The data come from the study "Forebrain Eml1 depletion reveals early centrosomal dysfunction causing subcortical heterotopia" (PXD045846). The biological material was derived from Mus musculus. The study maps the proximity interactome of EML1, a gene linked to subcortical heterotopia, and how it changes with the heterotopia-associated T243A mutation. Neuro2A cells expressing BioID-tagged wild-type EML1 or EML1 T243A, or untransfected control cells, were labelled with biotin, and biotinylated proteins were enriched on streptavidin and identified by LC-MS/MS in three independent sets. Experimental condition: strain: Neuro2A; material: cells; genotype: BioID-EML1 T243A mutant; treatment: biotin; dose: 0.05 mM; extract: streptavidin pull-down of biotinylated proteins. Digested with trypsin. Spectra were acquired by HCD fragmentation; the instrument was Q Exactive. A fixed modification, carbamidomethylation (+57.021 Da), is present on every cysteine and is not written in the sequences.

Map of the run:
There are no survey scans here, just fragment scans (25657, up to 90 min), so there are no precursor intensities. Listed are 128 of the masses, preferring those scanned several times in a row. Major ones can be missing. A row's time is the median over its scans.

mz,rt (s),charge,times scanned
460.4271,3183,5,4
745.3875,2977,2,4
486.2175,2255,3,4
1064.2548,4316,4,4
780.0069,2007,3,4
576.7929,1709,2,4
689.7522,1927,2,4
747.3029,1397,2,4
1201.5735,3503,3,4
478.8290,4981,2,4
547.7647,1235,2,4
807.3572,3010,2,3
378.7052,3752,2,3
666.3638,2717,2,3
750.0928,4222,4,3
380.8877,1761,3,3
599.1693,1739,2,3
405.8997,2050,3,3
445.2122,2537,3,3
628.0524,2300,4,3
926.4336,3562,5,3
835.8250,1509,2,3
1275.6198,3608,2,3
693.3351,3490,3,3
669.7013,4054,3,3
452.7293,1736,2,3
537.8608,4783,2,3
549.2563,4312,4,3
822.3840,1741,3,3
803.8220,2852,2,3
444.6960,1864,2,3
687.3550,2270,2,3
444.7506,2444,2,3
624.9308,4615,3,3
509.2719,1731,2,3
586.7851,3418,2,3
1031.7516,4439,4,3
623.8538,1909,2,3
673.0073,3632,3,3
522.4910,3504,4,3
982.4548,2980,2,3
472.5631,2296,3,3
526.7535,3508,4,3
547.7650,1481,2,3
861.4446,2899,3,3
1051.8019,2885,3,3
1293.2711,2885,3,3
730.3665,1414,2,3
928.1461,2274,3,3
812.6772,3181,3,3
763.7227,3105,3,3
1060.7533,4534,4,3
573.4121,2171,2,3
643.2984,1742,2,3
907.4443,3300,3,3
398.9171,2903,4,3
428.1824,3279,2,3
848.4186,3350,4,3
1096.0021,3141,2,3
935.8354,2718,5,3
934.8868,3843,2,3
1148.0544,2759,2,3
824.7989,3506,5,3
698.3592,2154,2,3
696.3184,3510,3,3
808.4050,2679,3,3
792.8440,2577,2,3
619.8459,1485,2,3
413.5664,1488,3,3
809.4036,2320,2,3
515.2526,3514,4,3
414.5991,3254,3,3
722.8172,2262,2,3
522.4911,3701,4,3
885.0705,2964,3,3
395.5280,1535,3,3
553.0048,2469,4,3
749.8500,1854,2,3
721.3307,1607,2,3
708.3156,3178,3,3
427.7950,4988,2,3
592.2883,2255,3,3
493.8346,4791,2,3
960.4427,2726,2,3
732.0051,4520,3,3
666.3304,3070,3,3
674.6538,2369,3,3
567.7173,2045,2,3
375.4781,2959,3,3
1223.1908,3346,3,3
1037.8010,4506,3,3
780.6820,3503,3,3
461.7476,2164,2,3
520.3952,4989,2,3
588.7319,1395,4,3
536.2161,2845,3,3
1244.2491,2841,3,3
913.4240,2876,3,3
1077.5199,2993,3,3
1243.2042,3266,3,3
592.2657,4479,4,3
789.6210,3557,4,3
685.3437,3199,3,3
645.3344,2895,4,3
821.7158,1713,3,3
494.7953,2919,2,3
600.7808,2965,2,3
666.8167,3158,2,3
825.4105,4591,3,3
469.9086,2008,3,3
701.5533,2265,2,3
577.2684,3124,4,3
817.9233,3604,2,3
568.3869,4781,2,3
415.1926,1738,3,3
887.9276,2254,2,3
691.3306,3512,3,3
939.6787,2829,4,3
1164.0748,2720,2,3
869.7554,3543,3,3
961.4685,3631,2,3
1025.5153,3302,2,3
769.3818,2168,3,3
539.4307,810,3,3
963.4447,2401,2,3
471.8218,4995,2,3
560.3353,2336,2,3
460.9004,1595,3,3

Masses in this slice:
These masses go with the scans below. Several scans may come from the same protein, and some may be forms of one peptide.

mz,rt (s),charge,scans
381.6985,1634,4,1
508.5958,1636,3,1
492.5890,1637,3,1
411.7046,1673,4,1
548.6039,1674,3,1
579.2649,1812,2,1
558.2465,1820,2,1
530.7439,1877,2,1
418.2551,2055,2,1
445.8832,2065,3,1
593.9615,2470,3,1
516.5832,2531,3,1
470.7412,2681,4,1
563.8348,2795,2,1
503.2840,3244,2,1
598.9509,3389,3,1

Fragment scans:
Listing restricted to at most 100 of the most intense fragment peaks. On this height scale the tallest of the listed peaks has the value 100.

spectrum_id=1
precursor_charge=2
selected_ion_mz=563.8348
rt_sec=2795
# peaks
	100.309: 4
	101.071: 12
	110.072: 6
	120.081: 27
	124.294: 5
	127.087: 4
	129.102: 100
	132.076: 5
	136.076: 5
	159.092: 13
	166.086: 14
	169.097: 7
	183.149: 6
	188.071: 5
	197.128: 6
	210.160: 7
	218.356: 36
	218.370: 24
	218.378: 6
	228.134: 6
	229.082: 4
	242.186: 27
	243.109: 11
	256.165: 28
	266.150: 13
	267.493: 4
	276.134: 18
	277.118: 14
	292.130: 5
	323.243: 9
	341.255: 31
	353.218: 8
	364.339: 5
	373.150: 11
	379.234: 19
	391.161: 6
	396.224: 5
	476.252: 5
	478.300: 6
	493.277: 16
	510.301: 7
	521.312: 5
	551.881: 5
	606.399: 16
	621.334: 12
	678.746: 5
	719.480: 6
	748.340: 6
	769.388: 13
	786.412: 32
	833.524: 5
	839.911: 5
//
Fragment assignments: y1 +F = 166.086, y7 = 786.412, b2 +LK = 242.186, b3 +V = 341.255, b6 +PPA = 606.399, b7 +I = 719.480, b8 +N = 833.524, y2-H2O = 276.134, y2-NH3 = 277.118, y3-NH3 = 391.161, y7-NH3 = 769.388, b3-H2O = 323.243, int. PPA = 266.150, int. PPAI = 379.234, int. PAIN = 396.224, int. PPAIN = 493.277, int. PPAINQ = 621.334, immonium Q = 101.071, immonium F = 120.081
Putative peptide: LKVPPAINQF
Probability: 0.99

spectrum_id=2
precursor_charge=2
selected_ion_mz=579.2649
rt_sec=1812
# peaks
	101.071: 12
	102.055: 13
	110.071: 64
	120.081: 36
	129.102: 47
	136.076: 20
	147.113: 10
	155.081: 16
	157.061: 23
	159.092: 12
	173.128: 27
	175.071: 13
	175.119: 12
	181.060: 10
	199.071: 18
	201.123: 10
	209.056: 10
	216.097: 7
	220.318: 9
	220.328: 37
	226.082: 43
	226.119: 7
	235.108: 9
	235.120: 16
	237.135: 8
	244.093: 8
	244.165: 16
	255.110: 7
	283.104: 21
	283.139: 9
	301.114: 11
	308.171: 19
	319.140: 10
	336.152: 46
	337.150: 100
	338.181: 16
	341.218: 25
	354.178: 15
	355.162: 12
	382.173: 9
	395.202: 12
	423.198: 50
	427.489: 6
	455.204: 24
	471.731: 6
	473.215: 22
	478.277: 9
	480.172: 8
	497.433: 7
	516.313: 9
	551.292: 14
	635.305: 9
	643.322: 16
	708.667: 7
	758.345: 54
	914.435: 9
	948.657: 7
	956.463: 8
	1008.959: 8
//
Fragment assignments: y3 +PGY = 336.152, y4 +H = 473.215, y6 +AV = 643.322, y7 +D = 758.345, y9 +GV = 914.435, b2 +EN = 244.093, b3 +G = 301.114, y4-H2O = 455.204, b2-H2O = 226.082, b3-H2O = 283.104, b4-H2O = 382.173, a1 = 102.055, a2 = 216.097, int. AVH = 308.171, int. DAVH = 423.198, immonium H = 110.071, immonium Y = 136.076
Putative peptide: ENGVDAVHPGY
Probability: 0.99

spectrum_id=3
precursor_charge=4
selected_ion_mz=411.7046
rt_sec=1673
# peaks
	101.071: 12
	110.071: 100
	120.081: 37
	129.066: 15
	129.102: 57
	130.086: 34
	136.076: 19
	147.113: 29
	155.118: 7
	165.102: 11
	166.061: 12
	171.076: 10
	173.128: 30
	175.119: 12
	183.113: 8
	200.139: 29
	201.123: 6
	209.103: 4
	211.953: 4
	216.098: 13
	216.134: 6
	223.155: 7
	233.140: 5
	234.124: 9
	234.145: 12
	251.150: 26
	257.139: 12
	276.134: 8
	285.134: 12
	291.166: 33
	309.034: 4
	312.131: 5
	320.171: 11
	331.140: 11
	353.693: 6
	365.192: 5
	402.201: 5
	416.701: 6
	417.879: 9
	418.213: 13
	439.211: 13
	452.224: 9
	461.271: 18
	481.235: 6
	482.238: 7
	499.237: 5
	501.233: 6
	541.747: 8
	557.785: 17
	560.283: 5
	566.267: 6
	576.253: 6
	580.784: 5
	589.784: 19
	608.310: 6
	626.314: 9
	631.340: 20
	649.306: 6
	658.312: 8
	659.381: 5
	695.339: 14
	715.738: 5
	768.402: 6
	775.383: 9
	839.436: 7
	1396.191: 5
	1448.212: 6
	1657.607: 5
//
Fragment assignments: y1 +K = 147.113, y2 +S = 234.145, y3 +G = 291.166, y5 +GL = 461.271, y6 +M(ox) = 608.310, y7 +S = 695.339, y8(2+) +H = 416.701, y9(2+) +A = 452.224, y11(2+) +FQ = 589.784, y12(2+) +H = 658.312, y12(3+) = 439.211, b2 +TN = 216.098, y1-H2O = 129.102, y1-NH3 = 130.086, y2-H2O = 216.134, y7-CH4SO = 631.340, y8-CH4SO = 768.402, y9-CH4SO = 839.436, y11-CH4SO(2+) = 557.785, y11-H2O(2+) = 580.784, y12-CH4SO(2+) = 626.314, y12-H2O(2+) = 649.306, int. AH = 209.103, int. LH-CO = 223.155, int. LH = 251.150, int. HF-CO = 257.139, int. FQ = 276.134, int. HF = 285.134, int. NLH = 365.192, immonium Q = 101.071, immonium H = 110.071, immonium F = 120.081
Putative peptide: TNLHFQAHSM(ox)GLGSK
Probability: 0.99

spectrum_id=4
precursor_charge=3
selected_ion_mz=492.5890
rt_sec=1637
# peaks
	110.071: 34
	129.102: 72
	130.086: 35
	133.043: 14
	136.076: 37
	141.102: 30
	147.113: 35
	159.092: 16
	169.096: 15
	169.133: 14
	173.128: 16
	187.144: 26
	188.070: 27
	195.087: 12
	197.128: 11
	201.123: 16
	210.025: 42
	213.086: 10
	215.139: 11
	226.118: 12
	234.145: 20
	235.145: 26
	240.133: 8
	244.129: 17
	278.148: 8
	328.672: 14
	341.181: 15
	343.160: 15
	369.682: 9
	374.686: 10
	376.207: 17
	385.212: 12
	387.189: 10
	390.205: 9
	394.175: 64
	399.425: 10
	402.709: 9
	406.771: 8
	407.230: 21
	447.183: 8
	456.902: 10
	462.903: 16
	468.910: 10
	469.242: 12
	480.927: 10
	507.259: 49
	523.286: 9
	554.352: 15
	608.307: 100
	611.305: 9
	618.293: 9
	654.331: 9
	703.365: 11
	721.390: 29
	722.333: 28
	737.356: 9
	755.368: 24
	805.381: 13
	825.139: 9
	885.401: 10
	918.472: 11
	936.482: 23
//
Fragment assignments: y1 +K = 147.113, y2 +S = 234.145, y3 +C = 394.175, y4 +L = 507.259, y5 +T = 608.307, y6 +L = 721.390, y9 +GGT = 936.482, y13(3+) = 468.910, b2 +AP = 169.096, b8 = 755.368, y1-H2O = 129.102, y1-NH3 = 130.086, y9-H2O = 918.472, b8-H2O = 737.356, a2 = 141.102, int. PDK = 341.181, int. PDKQ = 469.242, immonium C(cam) = 133.043
Putative peptide: APDKQGGTLTLCSK
Probability: 0.99

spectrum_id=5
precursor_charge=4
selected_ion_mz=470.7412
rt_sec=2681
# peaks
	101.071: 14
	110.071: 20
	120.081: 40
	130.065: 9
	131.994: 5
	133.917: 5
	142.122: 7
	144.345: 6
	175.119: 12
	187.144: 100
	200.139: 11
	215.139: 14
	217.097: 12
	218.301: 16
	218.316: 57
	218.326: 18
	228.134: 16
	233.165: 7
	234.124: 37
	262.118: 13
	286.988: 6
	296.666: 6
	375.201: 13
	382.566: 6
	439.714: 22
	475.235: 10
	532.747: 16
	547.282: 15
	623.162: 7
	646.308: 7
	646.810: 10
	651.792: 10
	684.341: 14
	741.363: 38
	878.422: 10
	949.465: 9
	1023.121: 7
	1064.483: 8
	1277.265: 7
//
Fragment assignments: y1 +R = 175.119, y3 +AE = 375.201, y5 +TA = 547.282, y6 +H = 684.341, y7 +G = 741.363, y8 +H = 878.422, y8(2+) = 439.714, y9 +A = 949.465, y9(2+) = 475.235, y10 +D = 1064.483, y10(2+) = 532.747, y12(2+) +NI = 646.308, b2 +TL = 215.139, a2 = 187.144, int. LN-CO = 200.139, int. LN = 228.134, int. NF-CO = 234.124, int. NF = 262.118, immonium H = 110.071, immonium F = 120.081, y12(2+) isotope = 646.810
Putative peptide: TLNFLNIDAHGHTAAER
Probability: 0.99

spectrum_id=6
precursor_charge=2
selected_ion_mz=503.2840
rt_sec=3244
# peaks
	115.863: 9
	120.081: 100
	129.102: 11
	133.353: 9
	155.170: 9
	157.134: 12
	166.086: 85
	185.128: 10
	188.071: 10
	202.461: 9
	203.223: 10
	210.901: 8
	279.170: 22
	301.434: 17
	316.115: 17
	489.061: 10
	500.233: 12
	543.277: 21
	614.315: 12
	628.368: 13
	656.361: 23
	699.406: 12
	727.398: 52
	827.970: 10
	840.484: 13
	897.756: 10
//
Fragment assignments: y1 +F = 166.086, y2 +L = 279.170, b5 = 543.277, b6 +I = 656.361, b7 +A = 727.398, b8 +L = 840.484, a6 = 628.368, a7 = 699.406, int. AI-CO = 157.134, int. AI = 185.128, int. DEA = 316.115, immonium F = 120.081
Putative peptide: KVDEAIALF
Probability: 0.99

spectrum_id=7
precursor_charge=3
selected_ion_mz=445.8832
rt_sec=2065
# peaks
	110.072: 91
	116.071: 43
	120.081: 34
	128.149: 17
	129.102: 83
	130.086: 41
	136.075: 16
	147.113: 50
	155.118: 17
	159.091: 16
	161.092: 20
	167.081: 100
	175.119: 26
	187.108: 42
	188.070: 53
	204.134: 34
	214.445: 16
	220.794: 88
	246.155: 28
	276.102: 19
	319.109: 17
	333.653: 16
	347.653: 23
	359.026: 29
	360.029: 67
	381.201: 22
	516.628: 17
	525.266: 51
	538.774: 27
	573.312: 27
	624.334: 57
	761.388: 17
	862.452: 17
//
Fragment assignments: y1 +K = 147.113, y2 +G = 204.134, y5 +SSF = 525.266, y6 +V = 624.334, y7 +H = 761.388, y7(2+) = 381.201, y8 +T = 862.452, y10(2+) +DV = 538.774, y1-H2O = 129.102, y1-NH3 = 130.086, y2-NH3 = 187.108, b6-H2O(2+) = 347.653, immonium H = 110.072, immonium F = 120.081
Putative peptide: QMDVTHVSSFGK
Probability: 0.99

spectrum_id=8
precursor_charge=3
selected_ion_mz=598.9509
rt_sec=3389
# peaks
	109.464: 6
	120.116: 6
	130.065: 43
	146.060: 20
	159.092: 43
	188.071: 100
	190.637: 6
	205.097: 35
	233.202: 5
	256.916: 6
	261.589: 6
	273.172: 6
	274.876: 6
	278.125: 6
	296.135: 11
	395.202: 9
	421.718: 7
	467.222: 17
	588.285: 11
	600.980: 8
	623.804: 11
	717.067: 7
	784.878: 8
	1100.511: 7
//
Fragment assignments: y1 +W = 205.097, b3 +ASH = 296.135, b4 +V = 395.202, b8(2+) = 467.222, b10(2+) +LE = 588.285, b11(2+) +A = 623.804, b3-H2O = 278.125, immonium W = 159.092
Putative peptide: ASHVIQHCLEAWSAW
Probability: 0.90

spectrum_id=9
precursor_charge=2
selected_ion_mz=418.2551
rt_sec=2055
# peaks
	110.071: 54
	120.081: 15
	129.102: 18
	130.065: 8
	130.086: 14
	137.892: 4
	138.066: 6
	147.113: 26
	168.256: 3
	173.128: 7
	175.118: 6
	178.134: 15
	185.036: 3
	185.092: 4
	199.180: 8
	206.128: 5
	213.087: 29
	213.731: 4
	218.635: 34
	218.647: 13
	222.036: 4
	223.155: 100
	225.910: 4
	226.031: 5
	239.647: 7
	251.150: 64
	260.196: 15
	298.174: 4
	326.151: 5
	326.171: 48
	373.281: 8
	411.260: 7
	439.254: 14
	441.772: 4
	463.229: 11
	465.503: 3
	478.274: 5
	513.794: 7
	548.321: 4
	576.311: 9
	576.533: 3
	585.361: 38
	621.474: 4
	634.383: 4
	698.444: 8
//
Fragment assignments: y1 +K = 147.113, y2 +I = 260.196, y3 +I = 373.281, y5 +PD = 585.361, y6 +I = 698.444, b2 +HI = 251.150, b4 +PD = 463.229, b5 +I = 576.311, y1-H2O = 129.102, y1-NH3 = 130.086, a2 = 223.155, a5 = 548.321, int. PD-CO = 185.092, int. PD = 213.087, int. IPD = 326.171, int. IPDI = 439.254, immonium H = 110.071
Putative peptide: HIPDIIK
Probability: 0.98

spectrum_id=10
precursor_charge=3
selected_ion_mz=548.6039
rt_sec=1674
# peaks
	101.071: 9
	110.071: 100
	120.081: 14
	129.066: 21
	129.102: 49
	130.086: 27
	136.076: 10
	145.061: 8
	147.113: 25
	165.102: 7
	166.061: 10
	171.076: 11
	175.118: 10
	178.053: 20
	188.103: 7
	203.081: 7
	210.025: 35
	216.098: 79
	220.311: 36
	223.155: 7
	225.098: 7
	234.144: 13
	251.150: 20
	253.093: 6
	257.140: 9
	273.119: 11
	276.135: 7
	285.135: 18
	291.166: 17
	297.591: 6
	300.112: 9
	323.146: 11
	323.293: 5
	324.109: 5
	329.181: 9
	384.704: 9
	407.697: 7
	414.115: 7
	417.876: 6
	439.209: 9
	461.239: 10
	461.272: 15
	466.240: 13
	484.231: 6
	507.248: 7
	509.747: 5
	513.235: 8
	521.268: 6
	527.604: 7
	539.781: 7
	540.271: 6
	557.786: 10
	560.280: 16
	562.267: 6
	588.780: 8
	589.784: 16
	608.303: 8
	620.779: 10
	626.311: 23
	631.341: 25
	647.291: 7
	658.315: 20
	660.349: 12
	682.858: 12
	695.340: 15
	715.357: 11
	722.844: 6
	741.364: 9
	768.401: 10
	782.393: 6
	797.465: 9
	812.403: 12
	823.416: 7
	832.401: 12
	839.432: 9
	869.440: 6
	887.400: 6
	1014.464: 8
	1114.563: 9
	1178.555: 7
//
Same neutral mass as scan 3, in a different charge state and at about the same time. Shared peaks include scan 3's y2, y3, y5, y6, y7, y11(2+), y12(2+) and y12(3+).
Fragment assignments: y1 +K = 147.113, y2 +S = 234.144, y3 +G = 291.166, y5 +GL = 461.272, y6 +M(ox) = 608.303, y7 +S = 695.340, y8 +H = 832.401, y11 +FQA = 1178.555, y11(2+) = 589.784, y12(2+) +H = 658.315, y12(3+) = 439.209, b2 +TN = 216.098, b3 +L = 329.181, b4 +H = 466.240, b6 +FQ = 741.364, b7 +A = 812.403, b11(2+) = 620.779, y1-H2O = 129.102, y1-NH3 = 130.086, y7-CH4SO = 631.341, y8-CH4SO = 768.401, y8-H2O(2+) = 407.697, y9-CH4SO = 839.432, y10-NH3 = 1014.464, y10-H2O(2+) = 507.248, y11-CH4SO = 1114.563, y11-CH4SO(2+) = 557.786, y12-CH4SO(2+) = 626.311, b9-H2O(2+) = 509.747, a2 = 188.103, int. GS = 145.061, int. LH-CO = 223.155, int. HS = 225.098, int. LH = 251.150, int. HF-CO = 257.140, int. FQ = 276.135, int. HF = 285.135, int. HFQA = 484.231, immonium Q = 101.071, immonium H = 110.071, immonium F = 120.081
Putative peptide: TNLHFQAHSM(ox)GLGSK
Probability: 0.99

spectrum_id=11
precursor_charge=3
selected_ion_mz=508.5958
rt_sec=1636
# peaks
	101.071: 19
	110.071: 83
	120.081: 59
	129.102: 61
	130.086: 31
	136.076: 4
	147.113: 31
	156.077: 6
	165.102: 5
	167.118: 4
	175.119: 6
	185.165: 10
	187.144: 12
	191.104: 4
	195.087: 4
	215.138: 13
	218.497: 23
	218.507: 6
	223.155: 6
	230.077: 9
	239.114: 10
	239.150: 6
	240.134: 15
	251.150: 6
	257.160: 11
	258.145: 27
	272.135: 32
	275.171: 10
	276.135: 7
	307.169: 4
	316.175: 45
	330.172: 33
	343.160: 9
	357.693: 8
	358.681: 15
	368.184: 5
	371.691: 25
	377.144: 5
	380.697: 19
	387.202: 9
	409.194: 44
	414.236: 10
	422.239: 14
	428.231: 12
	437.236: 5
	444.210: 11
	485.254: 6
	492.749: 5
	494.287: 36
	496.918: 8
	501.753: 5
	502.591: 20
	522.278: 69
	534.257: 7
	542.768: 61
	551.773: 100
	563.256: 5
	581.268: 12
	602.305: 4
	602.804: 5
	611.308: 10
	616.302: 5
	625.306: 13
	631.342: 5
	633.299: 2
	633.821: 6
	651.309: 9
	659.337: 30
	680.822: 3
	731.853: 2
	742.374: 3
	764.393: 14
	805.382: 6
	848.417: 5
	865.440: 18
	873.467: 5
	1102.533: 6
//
Fragment assignments: y1 +K = 147.113, y2 +Q = 275.171, y3 +F = 422.239, y5 +ND = 651.309, y6 +L = 764.393, y7 +T = 865.440, y8(2+) +H = 501.753, b2 +RD = 272.135, b3 +H = 409.194, b4 +L = 522.278, b5 +H = 659.337, b5(2+) = 330.172, b6(2+) +T = 380.697, b7 +L = 873.467, b7(2+) = 437.236, b9 +ND = 1102.533, b9(2+) = 551.773, b10(2+) +F = 625.306, y1-H2O = 129.102, y1-NH3 = 130.086, y2-H2O = 257.160, y2-NH3 = 258.145, y5-H2O = 633.299, y7-NH3 = 848.417, y8-H2O(2+) = 492.749, b6-H2O = 742.374, b6-H2O(2+) = 371.691, b7-H2O(2+) = 428.231, b8-H2O(2+) = 485.254, b9-H2O(2+) = 542.768, b10-H2O(2+) = 616.302, b11-NH3(2+) = 680.822, a5 = 631.342, parent-H2O(3+) = 502.591, int. TL-CO = 187.144, int. TL = 215.138, int. HL-CO = 223.155, int. ND = 230.077, int. HT = 239.114, int. HL = 251.150, int. FQ = 276.135, int. LND = 343.160, int. NDF = 377.144, int. TLND = 444.210, immonium Q = 101.071, immonium H = 110.071, immonium F = 120.081
Putative peptide: RDHLHTLNDFQK
Probability: 0.99

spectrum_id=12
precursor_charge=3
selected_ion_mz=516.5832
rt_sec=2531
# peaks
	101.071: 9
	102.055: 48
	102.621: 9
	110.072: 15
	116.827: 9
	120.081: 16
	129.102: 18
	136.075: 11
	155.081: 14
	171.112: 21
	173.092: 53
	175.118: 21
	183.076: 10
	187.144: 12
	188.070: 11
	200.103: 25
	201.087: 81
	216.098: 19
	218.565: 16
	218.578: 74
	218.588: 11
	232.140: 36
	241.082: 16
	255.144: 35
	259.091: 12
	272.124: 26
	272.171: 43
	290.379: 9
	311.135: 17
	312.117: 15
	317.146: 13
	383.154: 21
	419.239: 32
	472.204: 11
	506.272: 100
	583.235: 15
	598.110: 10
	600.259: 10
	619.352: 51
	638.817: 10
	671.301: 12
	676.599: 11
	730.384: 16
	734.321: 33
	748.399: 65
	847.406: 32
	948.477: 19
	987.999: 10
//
Fragment assignments: y1 +R = 175.118, y2 +P = 272.171, y3 +F = 419.239, y4 +S = 506.272, y5 +L = 619.352, y6 +E = 748.399, y8 +AE = 948.477, y11(2+) +EAQ = 638.817, b2 +AE = 201.087, b3 +A = 272.124, b5 +EA = 472.204, b6 +Q = 600.259, b7 +A = 671.301, y2-NH3 = 255.144, y6-H2O = 730.384, b2-H2O = 183.076, b4-H2O = 383.154, b6-NH3 = 583.235, a2 = 173.092, int. AQ = 200.103, int. EE-H2O = 241.082, int. EE = 259.091, immonium Q = 101.071, immonium E = 102.055, immonium F = 120.081
Putative peptide: AEAEAQAEELSFPR
Probability: 0.99

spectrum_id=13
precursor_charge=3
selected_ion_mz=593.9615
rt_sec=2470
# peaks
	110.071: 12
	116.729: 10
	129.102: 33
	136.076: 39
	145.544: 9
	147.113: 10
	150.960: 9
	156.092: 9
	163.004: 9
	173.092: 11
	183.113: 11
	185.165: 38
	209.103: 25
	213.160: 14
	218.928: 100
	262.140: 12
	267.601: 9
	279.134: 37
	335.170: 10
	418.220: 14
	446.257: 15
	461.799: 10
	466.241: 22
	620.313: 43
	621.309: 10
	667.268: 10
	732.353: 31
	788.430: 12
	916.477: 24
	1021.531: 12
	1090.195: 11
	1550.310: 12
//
Fragment assignments: y1 +K = 147.113, y2 +D = 262.140, y4 +LA = 446.257, y7 +GND = 732.353, y9 +AL = 916.477, b2 +AH = 209.103, b5 +SGL = 466.241, b7 +PG = 620.313, y1-H2O = 129.102, immonium H = 110.071
Putative peptide: AHSGLPGPM(ox)ALGNDLADK
Probability: 0.90

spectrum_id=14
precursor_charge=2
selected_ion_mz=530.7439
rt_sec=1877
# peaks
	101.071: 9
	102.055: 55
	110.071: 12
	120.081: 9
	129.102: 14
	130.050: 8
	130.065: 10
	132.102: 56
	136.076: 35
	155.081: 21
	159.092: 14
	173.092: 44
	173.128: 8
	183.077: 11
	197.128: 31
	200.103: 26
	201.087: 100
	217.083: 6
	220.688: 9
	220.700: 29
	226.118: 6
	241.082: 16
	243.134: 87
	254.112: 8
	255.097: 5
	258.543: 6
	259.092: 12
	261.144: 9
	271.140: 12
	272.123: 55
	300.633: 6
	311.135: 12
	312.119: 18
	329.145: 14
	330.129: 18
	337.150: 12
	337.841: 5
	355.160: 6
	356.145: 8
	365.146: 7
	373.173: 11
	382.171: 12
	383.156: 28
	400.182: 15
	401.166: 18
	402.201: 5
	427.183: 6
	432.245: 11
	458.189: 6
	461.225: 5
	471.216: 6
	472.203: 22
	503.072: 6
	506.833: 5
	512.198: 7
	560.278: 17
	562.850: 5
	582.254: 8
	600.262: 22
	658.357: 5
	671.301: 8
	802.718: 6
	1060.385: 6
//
Against scan 12, the neutral mass is about 487.25 Da lighter. Recurring here: scan 12's b2, b3, b5, b6 and b7. Moved by the same mass: scan 12's y5 to 132.102 (y1 here), y6 to 261.144 (y2 here), y8 to 461.225 (y4 here).
Fragment assignments: y1 +L = 132.102, y2 +E = 261.144, y4 +AE = 461.225, b2 +AE = 201.087, b3 +A = 272.123, b4 +E = 401.166, b5 +A = 472.203, b6 +Q = 600.262, b7 +A = 671.301, y2-H2O = 243.134, b2-H2O = 183.077, b3-H2O = 254.112, b4-H2O = 383.156, b6-H2O = 582.254, a2 = 173.092, a4 = 373.173, int. AQ = 200.103, int. EE-H2O = 241.082, int. EE = 259.092, int. AQA = 271.140, int. EAQ-H2O = 311.135, int. EAE-H2O = 312.119, int. EAQ = 329.145, int. EAE = 330.129, int. AEAQ = 400.182, int. QAEE = 458.189, immonium Q = 101.071, immonium E = 102.055
Putative peptide: AEAEAQAEEL
Probability: 0.99

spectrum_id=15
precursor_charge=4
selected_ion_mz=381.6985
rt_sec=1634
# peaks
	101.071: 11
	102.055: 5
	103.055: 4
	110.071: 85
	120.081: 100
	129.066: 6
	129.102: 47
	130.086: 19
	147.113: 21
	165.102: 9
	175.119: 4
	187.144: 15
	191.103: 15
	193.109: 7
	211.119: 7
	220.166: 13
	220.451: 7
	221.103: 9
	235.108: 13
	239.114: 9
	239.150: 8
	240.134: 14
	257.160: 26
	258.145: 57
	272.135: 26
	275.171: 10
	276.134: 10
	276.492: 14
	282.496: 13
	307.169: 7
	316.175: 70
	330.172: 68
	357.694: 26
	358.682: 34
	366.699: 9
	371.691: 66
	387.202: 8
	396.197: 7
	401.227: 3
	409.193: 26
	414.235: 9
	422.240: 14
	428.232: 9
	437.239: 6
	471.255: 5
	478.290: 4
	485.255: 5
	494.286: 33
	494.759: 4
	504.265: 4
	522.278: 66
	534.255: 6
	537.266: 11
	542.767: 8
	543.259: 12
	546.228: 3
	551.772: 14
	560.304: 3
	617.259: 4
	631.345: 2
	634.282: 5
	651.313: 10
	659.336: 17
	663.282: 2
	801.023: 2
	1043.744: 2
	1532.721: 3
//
The same neutral mass as scan 11, in a different charge state and at about the same time. Shared peaks include scan 11's b5, b5(2+), b7(2+), b9(2+), y1, y2, y3 and y5.
Fragment assignments: y1 +K = 147.113, y2 +Q = 275.171, y3 +F = 422.240, y4 +D = 537.266, y5 +N = 651.313, b2 +RD = 272.135, b3 +H = 409.193, b4 +L = 522.278, b5 +H = 659.336, b5(2+) = 330.172, b5(3+) = 220.451, b7(2+) +TL = 437.239, b9(2+) +ND = 551.772, y1-H2O = 129.102, y1-NH3 = 130.086, y2-H2O = 257.160, y2-NH3 = 258.145, y5-NH3 = 634.282, b4-H2O = 504.265, b6-H2O(2+) = 371.691, b7-H2O(2+) = 428.232, b8-H2O(2+) = 485.255, b9-H2O(2+) = 542.767, b9-NH3(2+) = 543.259, a4 = 494.286, a5 = 631.345, int. HT-CO = 211.119, int. HT-H2O = 221.103, int. HT = 239.114, int. FQ = 276.134, immonium Q = 101.071, immonium H = 110.071, immonium F = 120.081
Putative peptide: RDHLHTLNDFQK
Probability: 0.99

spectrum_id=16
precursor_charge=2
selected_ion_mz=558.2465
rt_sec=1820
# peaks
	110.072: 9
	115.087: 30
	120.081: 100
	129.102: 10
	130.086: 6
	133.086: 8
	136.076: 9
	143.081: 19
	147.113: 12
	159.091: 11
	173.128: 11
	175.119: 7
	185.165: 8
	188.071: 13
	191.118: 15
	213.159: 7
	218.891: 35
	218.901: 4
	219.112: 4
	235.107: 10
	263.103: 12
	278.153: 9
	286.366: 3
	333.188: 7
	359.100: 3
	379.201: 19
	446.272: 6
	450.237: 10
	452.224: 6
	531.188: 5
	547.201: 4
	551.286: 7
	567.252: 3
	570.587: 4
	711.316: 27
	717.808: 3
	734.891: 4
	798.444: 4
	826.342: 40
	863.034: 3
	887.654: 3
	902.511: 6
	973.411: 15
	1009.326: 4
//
Fragment assignments: y1 +K = 147.113, y2 +M = 278.153, y3 +T = 379.201, y4 +A = 450.237, y5 +T = 551.286, y6 +C = 711.316, y7 +D = 826.342, y8 +F = 973.411, b2 +AA = 143.081, y1-H2O = 129.102, y1-NH3 = 130.086, b5-H2O = 547.201, a2 = 115.087, int. AF-CO = 191.118, int. AF = 219.112, int. FD-CO = 235.107, int. FD = 263.103, immonium F = 120.081
Putative peptide: AAFDCTATMK
Probability: 0.99

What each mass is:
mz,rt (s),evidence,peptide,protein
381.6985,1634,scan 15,RDHLHTLNDFQK,gag-pol
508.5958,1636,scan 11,RDHLHTLNDFQK,gag-pol
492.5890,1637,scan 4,APDKQGGTLTLCSK,gag
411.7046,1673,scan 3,TNLHFQAHSM(ox)GLGSK,Pc
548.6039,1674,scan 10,TNLHFQAHSM(ox)GLGSK,Pc
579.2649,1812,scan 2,ENGVDAVHPGY,Pc
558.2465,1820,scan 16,AAFDCTATMK,Pc
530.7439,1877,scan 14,AEAEAQAEEL,Pc
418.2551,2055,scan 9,HIPDIIK,Pc (or a close relative)
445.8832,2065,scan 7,QMDVTHVSSFGK,gag-pol
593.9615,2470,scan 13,AHSGLPGPM(ox)ALGNDLADK,gag-pol
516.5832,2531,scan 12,AEAEAQAEELSFPR,Pc
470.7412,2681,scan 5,TLNFLNIDAHGHTAAER,gag-pol
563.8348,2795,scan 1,LKVPPAINQF,Rpl7a
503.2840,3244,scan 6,KVDEAIALF,Vars1
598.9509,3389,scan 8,ASHVIQHCLEAWSAW,gag-pol

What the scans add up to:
- Scans 2, 3, 9, 10, 12, 14 and 16: 6 peptides of Pyruvate carboxylase, mitochondrial (Pc, Q05920). These scans cover residues 98-104, 108-118, 846-855, 872-886 and 929-942 of its 1178 residues. 1 of the peptides could also come from a close relative.
- Scans 5, 7, 8, 11, 13 and 15: 5 peptides of Putative gag-pol protein (gag-pol, Q1W5W7). These scans cover residues 426-437, 732-749, 823-834, 859-873 and 954-970 of its 1067 residues.